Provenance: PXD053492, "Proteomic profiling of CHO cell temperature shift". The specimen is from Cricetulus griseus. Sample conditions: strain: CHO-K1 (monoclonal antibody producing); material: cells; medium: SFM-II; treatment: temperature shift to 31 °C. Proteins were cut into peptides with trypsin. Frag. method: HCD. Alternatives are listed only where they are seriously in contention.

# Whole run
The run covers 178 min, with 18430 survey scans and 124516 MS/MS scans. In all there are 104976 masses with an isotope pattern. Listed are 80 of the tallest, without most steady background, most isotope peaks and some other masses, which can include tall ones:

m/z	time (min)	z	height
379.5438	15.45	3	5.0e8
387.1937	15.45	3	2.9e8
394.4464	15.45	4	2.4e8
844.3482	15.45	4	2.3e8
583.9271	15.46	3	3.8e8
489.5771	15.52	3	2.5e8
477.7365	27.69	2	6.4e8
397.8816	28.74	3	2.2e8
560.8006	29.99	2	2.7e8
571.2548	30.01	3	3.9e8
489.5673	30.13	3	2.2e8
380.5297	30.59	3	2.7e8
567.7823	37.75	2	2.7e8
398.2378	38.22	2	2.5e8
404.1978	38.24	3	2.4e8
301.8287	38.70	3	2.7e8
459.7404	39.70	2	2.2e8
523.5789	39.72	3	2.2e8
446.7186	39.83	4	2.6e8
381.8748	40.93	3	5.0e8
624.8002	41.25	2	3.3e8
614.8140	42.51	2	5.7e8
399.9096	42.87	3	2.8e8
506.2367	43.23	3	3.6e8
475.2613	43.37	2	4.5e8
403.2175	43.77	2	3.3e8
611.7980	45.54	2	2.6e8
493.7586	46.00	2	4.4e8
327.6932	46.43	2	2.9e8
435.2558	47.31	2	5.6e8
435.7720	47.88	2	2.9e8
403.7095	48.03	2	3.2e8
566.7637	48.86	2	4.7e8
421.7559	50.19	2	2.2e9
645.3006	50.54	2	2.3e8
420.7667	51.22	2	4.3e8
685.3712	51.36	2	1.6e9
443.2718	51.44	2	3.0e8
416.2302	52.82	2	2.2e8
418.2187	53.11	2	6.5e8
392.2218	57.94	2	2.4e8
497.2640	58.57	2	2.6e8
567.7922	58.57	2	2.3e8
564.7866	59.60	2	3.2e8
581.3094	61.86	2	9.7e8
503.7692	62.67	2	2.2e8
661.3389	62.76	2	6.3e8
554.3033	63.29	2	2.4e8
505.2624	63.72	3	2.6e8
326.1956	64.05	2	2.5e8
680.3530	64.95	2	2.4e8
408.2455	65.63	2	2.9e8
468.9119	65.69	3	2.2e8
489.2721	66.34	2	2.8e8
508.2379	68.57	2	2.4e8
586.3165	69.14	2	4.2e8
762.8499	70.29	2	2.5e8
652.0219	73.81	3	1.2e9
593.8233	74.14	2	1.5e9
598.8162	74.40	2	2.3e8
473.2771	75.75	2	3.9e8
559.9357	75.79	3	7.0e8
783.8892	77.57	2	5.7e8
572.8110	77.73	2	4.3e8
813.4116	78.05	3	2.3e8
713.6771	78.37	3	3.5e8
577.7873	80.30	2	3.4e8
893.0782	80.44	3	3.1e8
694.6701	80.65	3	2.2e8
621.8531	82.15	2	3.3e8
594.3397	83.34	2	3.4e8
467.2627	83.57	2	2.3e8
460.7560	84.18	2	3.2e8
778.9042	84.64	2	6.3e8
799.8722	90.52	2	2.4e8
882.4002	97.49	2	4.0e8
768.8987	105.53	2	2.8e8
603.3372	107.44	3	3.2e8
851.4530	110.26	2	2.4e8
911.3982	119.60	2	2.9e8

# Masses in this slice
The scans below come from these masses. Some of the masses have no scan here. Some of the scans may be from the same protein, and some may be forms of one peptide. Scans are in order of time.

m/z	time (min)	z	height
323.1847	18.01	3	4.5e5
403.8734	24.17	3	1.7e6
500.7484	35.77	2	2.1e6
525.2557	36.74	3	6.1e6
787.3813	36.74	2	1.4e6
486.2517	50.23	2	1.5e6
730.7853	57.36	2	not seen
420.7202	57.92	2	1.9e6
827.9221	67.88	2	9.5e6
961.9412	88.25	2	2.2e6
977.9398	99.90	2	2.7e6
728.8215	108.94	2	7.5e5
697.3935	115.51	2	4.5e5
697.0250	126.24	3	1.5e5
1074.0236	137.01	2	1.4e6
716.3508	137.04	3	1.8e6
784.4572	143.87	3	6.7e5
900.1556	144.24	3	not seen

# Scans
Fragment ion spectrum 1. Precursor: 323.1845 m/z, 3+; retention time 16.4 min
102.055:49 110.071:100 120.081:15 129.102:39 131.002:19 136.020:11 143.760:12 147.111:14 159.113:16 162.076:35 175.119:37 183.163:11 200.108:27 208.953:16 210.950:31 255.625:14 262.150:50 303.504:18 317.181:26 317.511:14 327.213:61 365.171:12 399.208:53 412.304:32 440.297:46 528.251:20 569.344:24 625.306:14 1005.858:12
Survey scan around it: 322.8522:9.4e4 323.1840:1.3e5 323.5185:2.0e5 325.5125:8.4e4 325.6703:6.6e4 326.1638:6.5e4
Ranked matches:
1) RGLLEHSR | near certain
Protein: Myb-binding protein 1A isoform X3 (Mybbp1a, A0A9J7GDD4)
Marked peaks: {"110.071": "imm(H)", "327.213": "b3", "399.208": "y3", "262.150": "y2", "102.055": "imm(E)", "440.297": "b4", "175.119": "y1", "412.304": "a4", "200.108": "y3++", "317.181": "prec-H2O+++", "569.344": "b5", "528.251": "y4", "255.625": "y4-H2O++", "317.511": "prec-NH3+++"}

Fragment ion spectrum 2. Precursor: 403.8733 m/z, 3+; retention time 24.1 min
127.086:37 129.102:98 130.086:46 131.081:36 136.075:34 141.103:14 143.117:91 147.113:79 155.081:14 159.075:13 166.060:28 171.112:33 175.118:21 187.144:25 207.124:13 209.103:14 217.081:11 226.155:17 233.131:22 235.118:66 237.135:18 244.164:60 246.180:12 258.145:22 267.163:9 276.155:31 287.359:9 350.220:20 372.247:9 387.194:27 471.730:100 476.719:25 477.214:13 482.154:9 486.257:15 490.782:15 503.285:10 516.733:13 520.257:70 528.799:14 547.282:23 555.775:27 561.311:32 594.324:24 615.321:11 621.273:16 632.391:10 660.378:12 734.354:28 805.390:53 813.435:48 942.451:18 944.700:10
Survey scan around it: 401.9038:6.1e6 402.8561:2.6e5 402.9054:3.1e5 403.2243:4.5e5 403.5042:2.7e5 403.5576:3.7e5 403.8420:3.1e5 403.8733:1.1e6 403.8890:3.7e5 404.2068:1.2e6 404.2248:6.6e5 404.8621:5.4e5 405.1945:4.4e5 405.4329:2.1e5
Ranked matches:
1) VAPHALSEEEK | near certain
Protein: Importin-11 (Ipo11, A0A8C2LVK9)
Marked peaks: {"471.730": "y8++", "129.102": "y1-H2O", "143.117": "a2", "147.113": "y1", "520.257": "y9++", "235.118": "int(PH)", "805.390": "y7", "130.086": "y1-NH3", "171.112": "b2", "276.155": "y2", "734.354": "y6", "555.775": "y10++", "258.145": "y2-H2O", "942.451": "y8", "621.273": "y5", "209.103": "int(HA)", "207.124": "int(PH-CO)", "217.081": "int(SE)"}

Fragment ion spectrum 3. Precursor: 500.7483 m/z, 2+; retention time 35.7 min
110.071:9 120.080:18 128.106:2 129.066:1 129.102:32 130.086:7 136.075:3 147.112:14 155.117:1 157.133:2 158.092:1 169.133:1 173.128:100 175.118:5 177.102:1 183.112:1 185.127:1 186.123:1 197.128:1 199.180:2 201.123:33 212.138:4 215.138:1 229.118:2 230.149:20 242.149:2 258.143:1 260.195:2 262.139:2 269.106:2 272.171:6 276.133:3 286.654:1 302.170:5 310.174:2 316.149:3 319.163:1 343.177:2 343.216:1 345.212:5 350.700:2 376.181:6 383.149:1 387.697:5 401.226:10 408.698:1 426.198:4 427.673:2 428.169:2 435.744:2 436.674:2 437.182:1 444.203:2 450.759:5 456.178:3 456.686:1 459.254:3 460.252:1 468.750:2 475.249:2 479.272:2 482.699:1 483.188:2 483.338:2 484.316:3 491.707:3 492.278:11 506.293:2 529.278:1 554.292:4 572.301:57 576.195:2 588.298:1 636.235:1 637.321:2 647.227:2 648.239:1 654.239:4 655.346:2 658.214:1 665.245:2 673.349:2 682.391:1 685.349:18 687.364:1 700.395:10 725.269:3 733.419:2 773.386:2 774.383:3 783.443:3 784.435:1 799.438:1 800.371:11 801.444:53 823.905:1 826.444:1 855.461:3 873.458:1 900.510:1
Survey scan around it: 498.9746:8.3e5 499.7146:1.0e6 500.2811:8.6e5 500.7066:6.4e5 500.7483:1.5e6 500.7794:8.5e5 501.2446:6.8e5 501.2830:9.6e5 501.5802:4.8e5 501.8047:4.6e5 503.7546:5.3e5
Ranked matches:
1) SLDPC[Carbamidomethyl]RPR | very likely
Protein: Uncharacterized protein (I79_017459, G3I240)
Marked peaks: {"173.128": "a2", "201.123": "b2", "685.349": "y5", "800.371": "y6", "272.171": "y2", "175.118": "y1", "316.149": "b3", "343.177": "y5++", "183.112": "b2-H2O", "588.298": "y4", "158.092": "y1-NH3"}

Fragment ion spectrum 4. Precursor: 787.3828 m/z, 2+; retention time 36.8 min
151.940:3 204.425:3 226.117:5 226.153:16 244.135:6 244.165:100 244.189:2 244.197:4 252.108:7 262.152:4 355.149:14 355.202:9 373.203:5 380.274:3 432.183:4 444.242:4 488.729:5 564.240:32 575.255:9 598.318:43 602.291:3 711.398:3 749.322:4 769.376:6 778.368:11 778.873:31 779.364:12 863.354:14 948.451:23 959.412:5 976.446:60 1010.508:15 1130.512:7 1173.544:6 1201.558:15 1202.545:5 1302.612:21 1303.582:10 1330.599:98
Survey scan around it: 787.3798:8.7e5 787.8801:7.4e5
Ranked matches:
1) RYEDGQNLPGAEPK | near certain
Protein: Myb-binding protein 1A isoform X3 (Mybbp1a, A0A9J7GDD4)
Marked peaks: {"244.165": "y2", "1330.599": "b12", "976.446": "b8", "598.318": "y6", "564.240": "b4", "778.873": "prec-NH3++", "948.451": "a8", "226.153": "y2-H2O", "1201.558": "b11", "1010.508": "y10", "863.354": "b7", "778.368": "prec-H2O++", "355.202": "y3-H2O", "1130.512": "b10", "373.203": "y3", "488.729": "b8++", "226.117": "int(PGA)", "959.412": "b8-NH3", "432.183": "b7++", "444.242": "y4", "749.322": "b6", "711.398": "y7"}

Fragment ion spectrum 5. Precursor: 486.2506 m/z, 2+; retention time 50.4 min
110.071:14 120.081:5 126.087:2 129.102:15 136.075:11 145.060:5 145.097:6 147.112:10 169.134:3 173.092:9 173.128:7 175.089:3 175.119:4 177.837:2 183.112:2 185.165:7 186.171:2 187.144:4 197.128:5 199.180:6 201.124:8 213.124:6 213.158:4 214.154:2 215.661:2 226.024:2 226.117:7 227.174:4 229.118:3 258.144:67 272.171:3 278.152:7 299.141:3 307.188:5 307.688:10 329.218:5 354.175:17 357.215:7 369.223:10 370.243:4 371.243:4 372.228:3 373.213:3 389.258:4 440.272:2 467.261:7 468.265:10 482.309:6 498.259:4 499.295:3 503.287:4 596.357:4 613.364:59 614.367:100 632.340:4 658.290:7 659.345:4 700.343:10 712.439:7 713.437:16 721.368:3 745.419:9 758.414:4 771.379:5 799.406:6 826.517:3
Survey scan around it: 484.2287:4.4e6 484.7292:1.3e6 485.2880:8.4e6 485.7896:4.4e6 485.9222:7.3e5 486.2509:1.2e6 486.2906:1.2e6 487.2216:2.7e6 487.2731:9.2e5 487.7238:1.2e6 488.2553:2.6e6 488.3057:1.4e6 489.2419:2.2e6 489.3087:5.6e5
Ranked matches:
1) SLLC[Carbamidomethyl]EPPR | very likely
Protein: Kelch-like protein 22 (Klhl22, A0A8C2M4F1)
Marked peaks: {"369.223": "y3", "700.343": "b6", "201.124": "b2", "658.290": "y5", "173.128": "a2", "771.379": "y6", "175.119": "y1", "498.259": "y4", "272.171": "y2", "183.112": "b2-H2O"}

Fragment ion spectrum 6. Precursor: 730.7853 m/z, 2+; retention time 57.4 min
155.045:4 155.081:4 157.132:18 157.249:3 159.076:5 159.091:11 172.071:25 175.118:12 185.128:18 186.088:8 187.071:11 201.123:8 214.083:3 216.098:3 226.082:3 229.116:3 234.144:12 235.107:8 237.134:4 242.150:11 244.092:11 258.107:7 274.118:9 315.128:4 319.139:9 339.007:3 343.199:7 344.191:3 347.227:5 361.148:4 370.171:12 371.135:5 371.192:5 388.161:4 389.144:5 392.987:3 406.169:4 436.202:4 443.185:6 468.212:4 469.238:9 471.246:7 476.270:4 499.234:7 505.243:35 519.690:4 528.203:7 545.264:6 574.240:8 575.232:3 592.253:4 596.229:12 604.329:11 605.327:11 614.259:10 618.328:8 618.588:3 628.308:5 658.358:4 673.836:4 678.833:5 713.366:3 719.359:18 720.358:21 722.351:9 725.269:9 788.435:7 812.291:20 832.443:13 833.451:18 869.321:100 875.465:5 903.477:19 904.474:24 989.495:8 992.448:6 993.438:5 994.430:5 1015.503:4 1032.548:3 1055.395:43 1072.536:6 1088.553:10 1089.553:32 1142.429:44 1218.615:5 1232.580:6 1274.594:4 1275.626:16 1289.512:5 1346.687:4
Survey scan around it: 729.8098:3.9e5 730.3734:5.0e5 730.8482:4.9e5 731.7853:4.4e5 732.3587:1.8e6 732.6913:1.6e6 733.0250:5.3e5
Ranked matches:
1) GNFSWGSEC[Carbamidomethyl]C[Carbamidomethyl]TR | near certain
Protein: 40S ribosomal protein S8 (Rps8, A0A8C2QPQ2)
Marked peaks: {"869.321": "y7", "1142.429": "y9", "1055.395": "y8", "172.071": "b2", "812.291": "y6", "596.229": "y4", "175.118": "y1", "159.091": "imm(W)", "319.139": "b3", "725.269": "y5", "574.240": "b5-H2O", "528.203": "y8++", "389.144": "b4-NH3", "1289.512": "y10", "155.045": "b2-NH3", "406.169": "b4", "592.253": "b5", "519.690": "y8-NH3++", "436.202": "y3", "388.161": "b4-H2O", "575.232": "b5-NH3"}

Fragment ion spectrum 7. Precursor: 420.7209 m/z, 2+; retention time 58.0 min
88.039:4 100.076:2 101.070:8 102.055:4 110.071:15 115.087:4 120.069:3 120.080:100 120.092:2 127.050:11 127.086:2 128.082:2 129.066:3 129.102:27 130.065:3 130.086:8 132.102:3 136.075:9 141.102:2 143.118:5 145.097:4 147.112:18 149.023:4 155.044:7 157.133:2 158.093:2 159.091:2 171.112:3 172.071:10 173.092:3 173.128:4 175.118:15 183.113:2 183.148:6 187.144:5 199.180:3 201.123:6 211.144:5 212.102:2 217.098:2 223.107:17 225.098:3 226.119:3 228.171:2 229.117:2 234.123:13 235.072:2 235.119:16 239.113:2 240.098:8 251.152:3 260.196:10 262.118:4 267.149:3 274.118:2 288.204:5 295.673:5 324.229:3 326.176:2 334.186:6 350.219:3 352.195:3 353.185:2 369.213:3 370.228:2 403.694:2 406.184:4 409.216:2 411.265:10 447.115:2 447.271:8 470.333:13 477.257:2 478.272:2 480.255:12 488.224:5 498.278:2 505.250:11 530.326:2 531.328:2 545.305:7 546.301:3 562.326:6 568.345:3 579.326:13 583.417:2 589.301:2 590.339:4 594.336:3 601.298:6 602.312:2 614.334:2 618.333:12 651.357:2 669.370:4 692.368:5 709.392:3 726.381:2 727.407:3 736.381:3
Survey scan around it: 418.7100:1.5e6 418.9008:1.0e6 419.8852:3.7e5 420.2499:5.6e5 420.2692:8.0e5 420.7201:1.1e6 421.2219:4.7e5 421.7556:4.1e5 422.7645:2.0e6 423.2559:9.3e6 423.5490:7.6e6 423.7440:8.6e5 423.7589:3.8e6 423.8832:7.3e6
Ranked matches:
1) NFVAFSR | near certain
Protein: Kelch-like protein 22 (Klhl22, A0A8C2M4F1)
Marked peaks: {"120.080": "imm(F)", "175.118": "y1", "579.326": "y5", "234.123": "a2", "480.255": "y4", "262.118": "b2", "409.216": "y3", "158.093": "y1-NH3", "726.381": "y6"}

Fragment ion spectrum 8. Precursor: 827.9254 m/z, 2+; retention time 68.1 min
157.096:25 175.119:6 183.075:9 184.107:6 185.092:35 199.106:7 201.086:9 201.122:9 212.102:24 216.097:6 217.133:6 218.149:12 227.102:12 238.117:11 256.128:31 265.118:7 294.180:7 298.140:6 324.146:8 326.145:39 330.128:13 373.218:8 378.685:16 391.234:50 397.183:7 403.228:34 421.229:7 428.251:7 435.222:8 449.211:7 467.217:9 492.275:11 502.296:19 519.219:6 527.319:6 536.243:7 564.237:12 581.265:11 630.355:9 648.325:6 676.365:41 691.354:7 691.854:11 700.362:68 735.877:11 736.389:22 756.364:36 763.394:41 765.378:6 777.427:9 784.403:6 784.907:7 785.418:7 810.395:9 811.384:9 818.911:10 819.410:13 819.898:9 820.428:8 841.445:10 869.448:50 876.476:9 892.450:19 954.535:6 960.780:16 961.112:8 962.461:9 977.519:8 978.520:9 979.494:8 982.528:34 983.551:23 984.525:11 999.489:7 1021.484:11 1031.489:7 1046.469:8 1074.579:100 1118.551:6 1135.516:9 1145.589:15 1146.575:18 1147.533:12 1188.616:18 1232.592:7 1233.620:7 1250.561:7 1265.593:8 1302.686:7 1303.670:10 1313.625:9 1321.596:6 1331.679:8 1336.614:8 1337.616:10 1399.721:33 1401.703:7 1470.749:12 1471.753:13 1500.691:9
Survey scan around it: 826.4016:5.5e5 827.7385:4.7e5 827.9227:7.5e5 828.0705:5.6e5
Ranked matches:
1) SPAPNNPTLSPSTPFK | near certain
Protein: Myb-binding protein 1A isoform X3 (Mybbp1a, A0A9J7GDD4)
Marked peaks: {"1074.579": "y10", "700.362": "y13++", "391.234": "y3", "676.365": "y6", "763.394": "y7", "326.145": "int(PNN)", "185.092": "b2", "1399.721": "y13", "256.128": "b3", "157.096": "a2", "212.102": "int(PN)", "892.450": "b9", "1188.616": "y11", "1471.753": "y14 M+1", "819.410": "prec-NH3++", "564.237": "b6-NH3", "1470.749": "y14", "691.854": "y13-NH3++", "581.265": "b6", "492.275": "y4", "735.877": "y14++", "238.117": "b3-H2O", "818.911": "prec-H2O++", "962.461": "b10-NH3", "876.476": "y8", "978.520": "y9 M+1", "467.217": "b5", "201.122": "int(LS)", "979.494": "b10", "977.519": "y9", "1302.686": "y12", "199.106": "int(PT)", "449.211": "b5-H2O", "397.183": "int(APNN)", "294.180": "y2", "784.907": "y15++ M+1", "691.354": "y13-H2O++", "184.107": "int(PN-CO)", "784.403": "y15++"}

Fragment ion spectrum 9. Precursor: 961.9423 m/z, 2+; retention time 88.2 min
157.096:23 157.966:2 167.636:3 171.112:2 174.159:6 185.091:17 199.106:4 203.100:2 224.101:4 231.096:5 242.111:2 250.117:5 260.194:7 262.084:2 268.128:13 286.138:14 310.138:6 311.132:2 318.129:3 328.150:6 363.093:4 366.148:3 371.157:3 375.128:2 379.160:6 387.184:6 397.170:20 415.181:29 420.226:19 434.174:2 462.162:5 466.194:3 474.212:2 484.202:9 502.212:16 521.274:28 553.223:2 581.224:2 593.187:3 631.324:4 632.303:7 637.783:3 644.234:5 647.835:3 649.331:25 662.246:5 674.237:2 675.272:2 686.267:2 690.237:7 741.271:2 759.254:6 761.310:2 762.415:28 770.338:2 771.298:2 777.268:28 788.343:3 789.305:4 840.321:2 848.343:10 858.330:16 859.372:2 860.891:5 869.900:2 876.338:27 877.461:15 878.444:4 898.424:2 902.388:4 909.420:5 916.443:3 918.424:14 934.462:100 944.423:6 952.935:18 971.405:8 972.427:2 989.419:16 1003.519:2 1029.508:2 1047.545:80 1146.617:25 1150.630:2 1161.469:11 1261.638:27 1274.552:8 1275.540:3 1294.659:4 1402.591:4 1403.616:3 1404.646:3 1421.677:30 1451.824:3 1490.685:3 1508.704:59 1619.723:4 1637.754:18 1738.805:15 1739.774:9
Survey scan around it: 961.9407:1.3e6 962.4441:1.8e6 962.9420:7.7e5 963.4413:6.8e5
Ranked matches:
1) SPTESC[Carbamidomethyl]DVLGDIQTC[Carbamidomethyl]IK | near certain
Protein: Myb-binding protein 1A isoform X3 (Mybbp1a, A0A9J7GDD4)
Marked peaks: {"934.462": "y8", "1047.545": "y9", "1508.704": "y13", "1421.677": "y12", "415.181": "b4", "777.268": "b7", "521.274": "y4", "762.415": "y6", "876.338": "b8", "1261.638": "y11", "649.331": "y5", "1146.617": "y10", "157.096": "a2", "397.170": "b4-H2O", "420.226": "y3", "1637.754": "y14", "952.935": "prec-H2O++", "185.091": "b2", "502.212": "b5", "989.419": "b9", "858.330": "b8-H2O", "1738.805": "y15", "918.424": "y16++", "286.138": "b3", "268.128": "b3-H2O", "1161.469": "b11", "848.343": "a8", "484.202": "b5-H2O", "1274.552": "b12", "971.405": "b9-H2O", "690.237": "int(PTESC[Carbamidomethyl]D)", "260.194": "y2", "632.303": "y5-NH3", "310.138": "int(PTE-H2O)", "759.254": "b7-H2O", "387.184": "a4", "328.150": "int(PTE)", "231.096": "int(TE)", "662.246": "b6", "644.234": "b6-H2O", "860.891": "y15-H2O++", "909.420": "y16-H2O++", "462.162": "int(SC[Carbamidomethyl]DV)", "199.106": "int(PT)", "363.093": "int(SC[Carbamidomethyl]D)", "1619.723": "y14-H2O", "631.324": "y11++", "1490.685": "y13-H2O", "1404.646": "y12-NH3", "318.129": "int(TES)", "203.100": "int(TE-CO)", "171.112": "int(LG)", "869.900": "y15++", "262.084": "int(TC[Carbamidomethyl])"}

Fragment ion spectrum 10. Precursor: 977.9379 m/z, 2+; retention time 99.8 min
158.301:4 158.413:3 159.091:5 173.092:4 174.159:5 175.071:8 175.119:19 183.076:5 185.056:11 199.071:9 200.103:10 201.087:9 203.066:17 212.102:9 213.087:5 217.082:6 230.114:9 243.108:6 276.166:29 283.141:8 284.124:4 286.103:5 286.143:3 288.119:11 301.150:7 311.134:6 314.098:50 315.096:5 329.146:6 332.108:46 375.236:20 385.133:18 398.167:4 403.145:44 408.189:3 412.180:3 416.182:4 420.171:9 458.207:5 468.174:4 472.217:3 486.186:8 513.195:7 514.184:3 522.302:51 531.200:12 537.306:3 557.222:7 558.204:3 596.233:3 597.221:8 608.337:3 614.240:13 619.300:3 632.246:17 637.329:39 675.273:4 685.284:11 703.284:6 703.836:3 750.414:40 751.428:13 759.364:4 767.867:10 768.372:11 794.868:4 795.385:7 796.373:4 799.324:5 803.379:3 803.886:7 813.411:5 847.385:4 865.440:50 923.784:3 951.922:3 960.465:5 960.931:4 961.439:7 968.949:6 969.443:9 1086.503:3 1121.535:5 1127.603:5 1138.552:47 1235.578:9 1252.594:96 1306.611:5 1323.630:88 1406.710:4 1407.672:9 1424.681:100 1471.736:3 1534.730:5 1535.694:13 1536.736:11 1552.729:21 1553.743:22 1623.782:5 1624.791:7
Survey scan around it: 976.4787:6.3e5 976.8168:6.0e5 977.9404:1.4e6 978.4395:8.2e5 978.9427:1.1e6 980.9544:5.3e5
Ranked matches:
1) DSEAQTANC[Carbamidomethyl]LDLDFVTR | near certain
Protein: a variant or close relative of Myb-binding protein 1A isoform X3 (Mybbp1a, A0A9J7GDD4)
Marked peaks: {"1424.681": "y12", "1252.594": "y10", "1323.630": "y11", "522.302": "y4", "314.098": "b3-H2O", "865.440": "y7", "1138.552": "y9", "332.108": "b3", "403.145": "b4", "750.414": "y6", "637.329": "y5", "276.166": "y2", "1553.743": "y13 M+1", "1552.729": "y13", "375.236": "y3", "175.119": "y1", "385.133": "b4-H2O", "632.246": "b6", "203.066": "b2", "614.240": "b6-H2O", "531.200": "b5", "685.284": "b7-H2O", "768.372": "y13-H2O++ M+1", "185.056": "b2-H2O", "288.119": "int(SEA)", "767.867": "y13-H2O++", "200.103": "int(AQ)", "212.102": "int(QT-H2O)", "201.087": "int(EA)", "199.071": "int(SE-H2O)", "1235.578": "y10-NH3", "230.114": "int(QT)", "175.071": "a2", "283.141": "int(AQT-H2O)", "513.195": "b5-H2O", "301.150": "int(AQT)", "803.886": "y14-NH3++", "1624.791": "y14 M+1", "703.284": "b7", "217.082": "int(SE)", "311.134": "int(EAQ-H2O)", "329.146": "int(EAQ)", "1623.782": "y14", "1534.730": "y13-H2O", "183.076": "int(EA-H2O)", "1121.535": "y9-NH3", "799.324": "b8-H2O", "1306.611": "y11-NH3", "173.092": "int(TA)", "803.379": "y14-H2O++", "703.836": "y12-H2O++"}

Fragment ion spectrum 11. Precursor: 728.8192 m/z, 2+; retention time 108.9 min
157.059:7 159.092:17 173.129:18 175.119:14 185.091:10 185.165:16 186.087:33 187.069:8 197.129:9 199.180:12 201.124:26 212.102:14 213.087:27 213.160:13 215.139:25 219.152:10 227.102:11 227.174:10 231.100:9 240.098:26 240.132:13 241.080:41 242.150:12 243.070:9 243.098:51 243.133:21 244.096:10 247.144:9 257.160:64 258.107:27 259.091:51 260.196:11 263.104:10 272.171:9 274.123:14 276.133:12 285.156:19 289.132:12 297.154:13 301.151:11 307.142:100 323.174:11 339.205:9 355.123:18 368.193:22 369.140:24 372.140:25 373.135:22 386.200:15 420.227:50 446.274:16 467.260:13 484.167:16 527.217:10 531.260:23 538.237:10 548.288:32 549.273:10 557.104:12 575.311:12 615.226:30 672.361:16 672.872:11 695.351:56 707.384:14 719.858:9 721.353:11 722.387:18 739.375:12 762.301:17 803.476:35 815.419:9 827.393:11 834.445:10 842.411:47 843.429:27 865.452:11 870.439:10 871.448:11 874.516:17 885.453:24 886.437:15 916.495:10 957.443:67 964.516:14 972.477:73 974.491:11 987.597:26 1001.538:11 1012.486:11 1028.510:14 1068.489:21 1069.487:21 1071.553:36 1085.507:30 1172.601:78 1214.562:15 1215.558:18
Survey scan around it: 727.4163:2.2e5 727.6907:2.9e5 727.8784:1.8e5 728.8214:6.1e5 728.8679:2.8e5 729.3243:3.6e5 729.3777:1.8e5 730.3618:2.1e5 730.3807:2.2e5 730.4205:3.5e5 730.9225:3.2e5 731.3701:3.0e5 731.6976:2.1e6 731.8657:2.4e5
Ranked matches:
1) [Acetyl]-AEEQDFFQLC[Carbamidomethyl]K | near certain
Protein: Kelch-like protein 22 (Klhl22, A0A8C2M4F1)
Marked peaks: {"307.142": "y2", "957.443": "y7", "695.351": "y5", "243.098": "b2", "420.227": "y3", "842.411": "y6", "548.288": "y4", "1085.507": "y8", "615.226": "b5", "372.140": "b3", "531.260": "y4-NH3", "373.135": "int(EQD)", "1069.487": "y8-NH3 M+1", "1068.489": "y8-NH3", "1215.558": "y9 M+1", "355.123": "int(EQD-H2O)", "762.301": "b6", "1214.562": "y9", "289.132": "y2-H2O"}

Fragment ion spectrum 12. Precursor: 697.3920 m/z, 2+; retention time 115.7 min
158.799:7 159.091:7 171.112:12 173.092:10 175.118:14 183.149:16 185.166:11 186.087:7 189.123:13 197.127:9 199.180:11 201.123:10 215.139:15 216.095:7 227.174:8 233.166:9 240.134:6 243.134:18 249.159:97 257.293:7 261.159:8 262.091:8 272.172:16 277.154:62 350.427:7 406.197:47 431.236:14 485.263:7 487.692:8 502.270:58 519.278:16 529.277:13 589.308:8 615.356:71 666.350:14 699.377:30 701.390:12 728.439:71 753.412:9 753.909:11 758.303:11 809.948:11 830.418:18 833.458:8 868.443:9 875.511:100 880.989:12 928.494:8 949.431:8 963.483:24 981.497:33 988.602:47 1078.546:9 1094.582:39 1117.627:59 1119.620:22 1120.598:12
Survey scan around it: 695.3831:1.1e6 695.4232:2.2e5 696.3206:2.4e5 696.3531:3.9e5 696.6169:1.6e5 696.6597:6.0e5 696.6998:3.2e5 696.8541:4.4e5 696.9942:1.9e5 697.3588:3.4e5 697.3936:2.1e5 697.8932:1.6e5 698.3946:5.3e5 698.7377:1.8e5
Ranked matches:
1) YLELFLLAQQR | near certain
Protein: Myb-binding protein 1A isoform X3 (Mybbp1a, A0A9J7GDD4)
Marked peaks: {"875.511": "y7", "249.159": "a2", "728.439": "y6", "615.356": "y5", "277.154": "b2", "1117.627": "y9", "502.270": "y4", "406.197": "b3", "988.602": "y8", "243.134": "int(LE)", "519.278": "b4", "215.139": "int(LE-CO)", "175.118": "y1", "666.350": "b5", "431.236": "y3", "199.180": "int(LL-CO)", "233.166": "int(LF-CO)", "227.174": "int(LL)", "261.159": "int(LF)"}

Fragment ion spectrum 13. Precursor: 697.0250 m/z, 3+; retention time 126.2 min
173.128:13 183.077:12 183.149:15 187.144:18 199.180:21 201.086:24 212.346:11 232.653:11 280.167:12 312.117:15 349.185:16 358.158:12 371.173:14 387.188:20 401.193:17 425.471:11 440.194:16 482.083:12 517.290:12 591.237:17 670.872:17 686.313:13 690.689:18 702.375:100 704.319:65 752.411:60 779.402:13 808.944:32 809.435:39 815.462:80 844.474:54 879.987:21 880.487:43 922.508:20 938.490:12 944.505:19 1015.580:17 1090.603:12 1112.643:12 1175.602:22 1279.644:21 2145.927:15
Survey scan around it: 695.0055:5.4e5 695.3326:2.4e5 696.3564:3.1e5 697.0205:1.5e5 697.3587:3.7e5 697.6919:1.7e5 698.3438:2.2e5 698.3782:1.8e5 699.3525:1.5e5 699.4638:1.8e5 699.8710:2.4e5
Ranked matches:
1) QAFEDIPLC[Carbamidomethyl]SILGQIQEK | very likely
Protein: Myb-binding protein 1A isoform X3 (Mybbp1a, A0A9J7GDD4)
Marked peaks: {"702.375": "y6", "815.462": "y7", "704.319": "b6", "1175.602": "y10", "387.188": "y3-NH3", "591.237": "b5", "1015.580": "y9", "371.173": "int(PLC[Carbamidomethyl])", "686.313": "b6-H2O", "517.290": "y4", "183.077": "b2-NH3", "358.158": "int(EDI)"}

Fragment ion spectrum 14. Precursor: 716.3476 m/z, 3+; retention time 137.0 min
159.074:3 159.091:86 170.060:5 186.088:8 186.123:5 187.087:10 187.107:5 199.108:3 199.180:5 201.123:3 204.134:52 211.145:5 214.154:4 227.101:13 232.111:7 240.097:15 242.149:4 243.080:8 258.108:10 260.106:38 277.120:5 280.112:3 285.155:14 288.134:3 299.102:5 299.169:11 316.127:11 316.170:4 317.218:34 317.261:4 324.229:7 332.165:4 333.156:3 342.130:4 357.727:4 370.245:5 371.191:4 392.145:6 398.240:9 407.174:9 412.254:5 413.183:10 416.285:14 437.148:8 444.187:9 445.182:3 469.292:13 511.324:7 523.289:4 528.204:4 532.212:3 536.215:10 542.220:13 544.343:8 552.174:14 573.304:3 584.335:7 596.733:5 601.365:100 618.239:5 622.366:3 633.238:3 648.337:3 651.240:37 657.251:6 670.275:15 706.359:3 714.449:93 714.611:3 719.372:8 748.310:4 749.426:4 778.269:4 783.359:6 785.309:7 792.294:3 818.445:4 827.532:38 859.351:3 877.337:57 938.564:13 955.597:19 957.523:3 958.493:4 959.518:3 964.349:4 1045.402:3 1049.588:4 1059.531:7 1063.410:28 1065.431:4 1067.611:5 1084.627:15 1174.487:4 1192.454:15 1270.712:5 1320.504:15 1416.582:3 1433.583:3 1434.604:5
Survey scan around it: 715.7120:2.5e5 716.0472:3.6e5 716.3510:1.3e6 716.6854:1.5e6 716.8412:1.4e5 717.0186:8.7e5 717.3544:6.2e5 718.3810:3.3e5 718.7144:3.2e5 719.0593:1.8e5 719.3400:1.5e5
Ranked matches:
1) VC[Carbamidomethyl]FEDPEWEQLIGQVLGK | near certain
Protein: Myb-binding protein 1A isoform X3 (Mybbp1a, A0A9J7GDD4)
Marked peaks: {"601.365": "y6", "714.449": "y7", "159.091": "imm(W)", "877.337": "b7", "204.134": "y2", "260.106": "b2", "827.532": "y8", "651.240": "b5", "317.218": "y3", "1063.410": "b8", "955.597": "y9", "240.097": "int(EQ-H2O)", "1192.454": "b9", "1084.627": "y10", "1320.504": "b10", "285.155": "int(GQV)", "416.285": "y4", "552.174": "int(C[Carbamidomethyl]FED)", "542.220": "int(PEWE)", "938.564": "y9-NH3", "227.101": "int(PE)", "316.127": "int(EW)", "299.169": "int(IGQ)", "413.183": "int(PEW)", "536.215": "b4", "258.108": "int(EQ)", "407.174": "b3", "444.187": "int(WEQ)", "398.240": "int(IGQV)", "437.148": "int(C[Carbamidomethyl]FE)", "544.343": "y5", "186.088": "int(GQ)", "232.111": "a2", "584.335": "y6-NH3", "392.145": "int(FED)", "783.359": "int(PEWEQL)", "1067.611": "y10-NH3", "186.123": "y2-H2O", "277.120": "int(FE)", "412.254": "int(QLIG)", "1270.712": "y11", "187.107": "y2-NH3", "357.727": "y7++", "214.154": "int(QL-CO)", "242.149": "int(QL)", "342.130": "int(EDP)", "528.204": "int(DPEW)", "371.191": "int(EQL)", "288.134": "int(EW-CO)", "633.238": "b5-H2O", "1045.402": "b8-H2O", "1416.582": "b11-NH3", "199.108": "int(PE-CO)"}

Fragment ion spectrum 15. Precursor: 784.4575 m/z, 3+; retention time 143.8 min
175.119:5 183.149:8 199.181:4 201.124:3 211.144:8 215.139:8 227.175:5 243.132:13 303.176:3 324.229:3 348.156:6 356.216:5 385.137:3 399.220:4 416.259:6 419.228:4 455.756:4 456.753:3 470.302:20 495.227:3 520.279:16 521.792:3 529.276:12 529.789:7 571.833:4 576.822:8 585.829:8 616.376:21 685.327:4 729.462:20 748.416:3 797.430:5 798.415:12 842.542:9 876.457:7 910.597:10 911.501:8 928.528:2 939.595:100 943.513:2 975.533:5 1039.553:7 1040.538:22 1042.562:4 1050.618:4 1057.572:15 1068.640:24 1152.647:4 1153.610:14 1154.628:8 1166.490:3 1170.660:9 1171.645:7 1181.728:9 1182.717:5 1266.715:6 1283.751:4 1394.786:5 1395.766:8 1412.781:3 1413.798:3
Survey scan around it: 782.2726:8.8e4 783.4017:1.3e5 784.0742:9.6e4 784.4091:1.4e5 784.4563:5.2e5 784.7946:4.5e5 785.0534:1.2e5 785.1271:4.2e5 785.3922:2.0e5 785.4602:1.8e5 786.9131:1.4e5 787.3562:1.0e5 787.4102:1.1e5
Ranked matches:
1) QPEHPLILELLEPLLSIIQR | near certain
Protein: Myb-binding protein 1A isoform X3 (Mybbp1a, A0A9J7GDD4)
Marked peaks: {"939.595": "y8", "1068.640": "y9", "1040.538": "b9-NH3", "616.376": "y5", "470.302": "y8++", "729.462": "y6", "520.279": "b9-H2O++", "1057.572": "b9", "1153.610": "b10-NH3", "243.132": "int(LE)", "798.415": "b7-NH3", "842.542": "y7", "1181.728": "y10", "1170.660": "b10", "211.144": "int(PL)", "183.149": "int(PL-CO)", "911.501": "b8-NH3", "215.139": "int(LE-CO)", "576.822": "b10-H2O++", "1395.766": "b12-NH3", "585.829": "b10++", "1039.553": "b9-H2O", "1266.715": "b11-NH3", "416.259": "y3", "1394.786": "b12-H2O", "797.430": "b7-H2O", "356.216": "int(ILE)", "227.175": "int(LI)", "175.119": "y1", "199.181": "int(LI-CO)", "455.756": "b8-H2O++", "1283.751": "b11", "685.327": "b6-NH3", "1050.618": "y9-H2O", "399.220": "b7-H2O++", "1152.647": "b10-H2O", "324.229": "int(PLI)", "303.176": "y2", "1412.781": "b12", "201.124": "int(LS)", "928.528": "b8"}

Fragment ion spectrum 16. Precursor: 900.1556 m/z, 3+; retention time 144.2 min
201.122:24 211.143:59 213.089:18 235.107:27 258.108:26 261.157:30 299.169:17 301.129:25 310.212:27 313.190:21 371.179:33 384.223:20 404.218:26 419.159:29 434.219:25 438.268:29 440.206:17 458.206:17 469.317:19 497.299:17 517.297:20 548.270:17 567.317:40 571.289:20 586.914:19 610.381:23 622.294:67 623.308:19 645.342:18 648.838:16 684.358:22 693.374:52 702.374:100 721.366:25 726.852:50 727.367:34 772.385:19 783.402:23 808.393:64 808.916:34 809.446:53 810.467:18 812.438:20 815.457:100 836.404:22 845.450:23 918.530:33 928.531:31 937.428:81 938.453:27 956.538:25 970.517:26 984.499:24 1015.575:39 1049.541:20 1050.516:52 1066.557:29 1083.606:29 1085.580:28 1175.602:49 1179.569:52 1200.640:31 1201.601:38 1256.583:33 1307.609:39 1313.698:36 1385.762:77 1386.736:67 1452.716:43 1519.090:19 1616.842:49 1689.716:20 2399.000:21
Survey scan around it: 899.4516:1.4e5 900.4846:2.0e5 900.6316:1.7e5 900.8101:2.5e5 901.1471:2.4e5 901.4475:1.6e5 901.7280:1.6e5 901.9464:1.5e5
Relative to scan 13, this peptide measures about 609.39 Da heavier. The peaks in common include that scan's y4, y6, y7, y9 and y10. Shifted by that mass: scan 13's b5 to 1200.640 (b11 here), b6 to 1313.698 (b12 here).
Ranked matches:
1) ALAQLLQAFEDIPLC[Carbamidomethyl]SILGQIQEK | near certain
Protein: Myb-binding protein 1A isoform X3 (Mybbp1a, A0A9J7GDD4)
Marked peaks: {"815.457": "y7", "702.374": "y6", "1385.762": "y12", "693.374": "y12++", "1175.602": "y10", "1015.575": "y9", "1313.698": "b12", "1200.640": "b11", "928.531": "y8", "1085.580": "b10", "404.218": "y3", "956.538": "b9", "610.381": "b6", "684.358": "y6-H2O", "571.289": "int(PLC[Carbamidomethyl]SI)", "517.297": "y4", "384.223": "b4", "645.342": "y5", "458.206": "int(PLC[Carbamidomethyl]S)", "299.169": "int(LGQ)", "497.299": "b5"}

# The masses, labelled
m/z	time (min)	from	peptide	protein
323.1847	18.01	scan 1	RGLLEHSR	Mybbp1a
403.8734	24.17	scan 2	VAPHALSEEEK	Ipo11
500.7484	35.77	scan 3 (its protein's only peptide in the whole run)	SLDPC[Carbamidomethyl]RPR	Uncharacterized protein (G3I240) (rests on one peptide)
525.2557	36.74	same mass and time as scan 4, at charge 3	RYEDGQNLPGAEPK	Mybbp1a
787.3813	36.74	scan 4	RYEDGQNLPGAEPK	Mybbp1a
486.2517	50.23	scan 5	SLLC[Carbamidomethyl]EPPR	Klhl22
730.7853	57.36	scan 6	GNFSWGSEC[Carbamidomethyl]C[Carbamidomethyl]TR	Rps8
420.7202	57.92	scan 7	NFVAFSR	Klhl22
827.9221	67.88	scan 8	SPAPNNPTLSPSTPFK	Mybbp1a
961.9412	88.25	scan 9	SPTESC[Carbamidomethyl]DVLGDIQTC[Carbamidomethyl]IK	Mybbp1a
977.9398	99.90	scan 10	DSEAQTANC[Carbamidomethyl]LDLDFVTR	a variant or close relative of Mybbp1a
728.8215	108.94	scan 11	[Acetyl]-AEEQDFFQLC[Carbamidomethyl]K	Klhl22
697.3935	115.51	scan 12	YLELFLLAQQR	Mybbp1a
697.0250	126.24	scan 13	QAFEDIPLC[Carbamidomethyl]SILGQIQEK	Mybbp1a
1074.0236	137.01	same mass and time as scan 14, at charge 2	VC[Carbamidomethyl]FEDPEWEQLIGQVLGK	Mybbp1a
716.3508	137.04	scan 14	VC[Carbamidomethyl]FEDPEWEQLIGQVLGK	Mybbp1a
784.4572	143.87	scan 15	QPEHPLILELLEPLLSIIQR	Mybbp1a
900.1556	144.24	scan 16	ALAQLLQAFEDIPLC[Carbamidomethyl]SILGQIQEK	Mybbp1a

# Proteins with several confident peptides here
- Scans 1, 4, 8, 9, 10, 12, 13, 14, 15 and 16: 10 peptides of Myb-binding protein 1A isoform X3 (Mybbp1a, A0A9J7GDD4) or of its close relatives.
- Scans 5, 7 and 11: 3 peptides of Kelch-like protein 22 (Klhl22, A0A8C2M4F1). These scans cover residues 2-12, 178-184 and 596-603 of its 635 residues.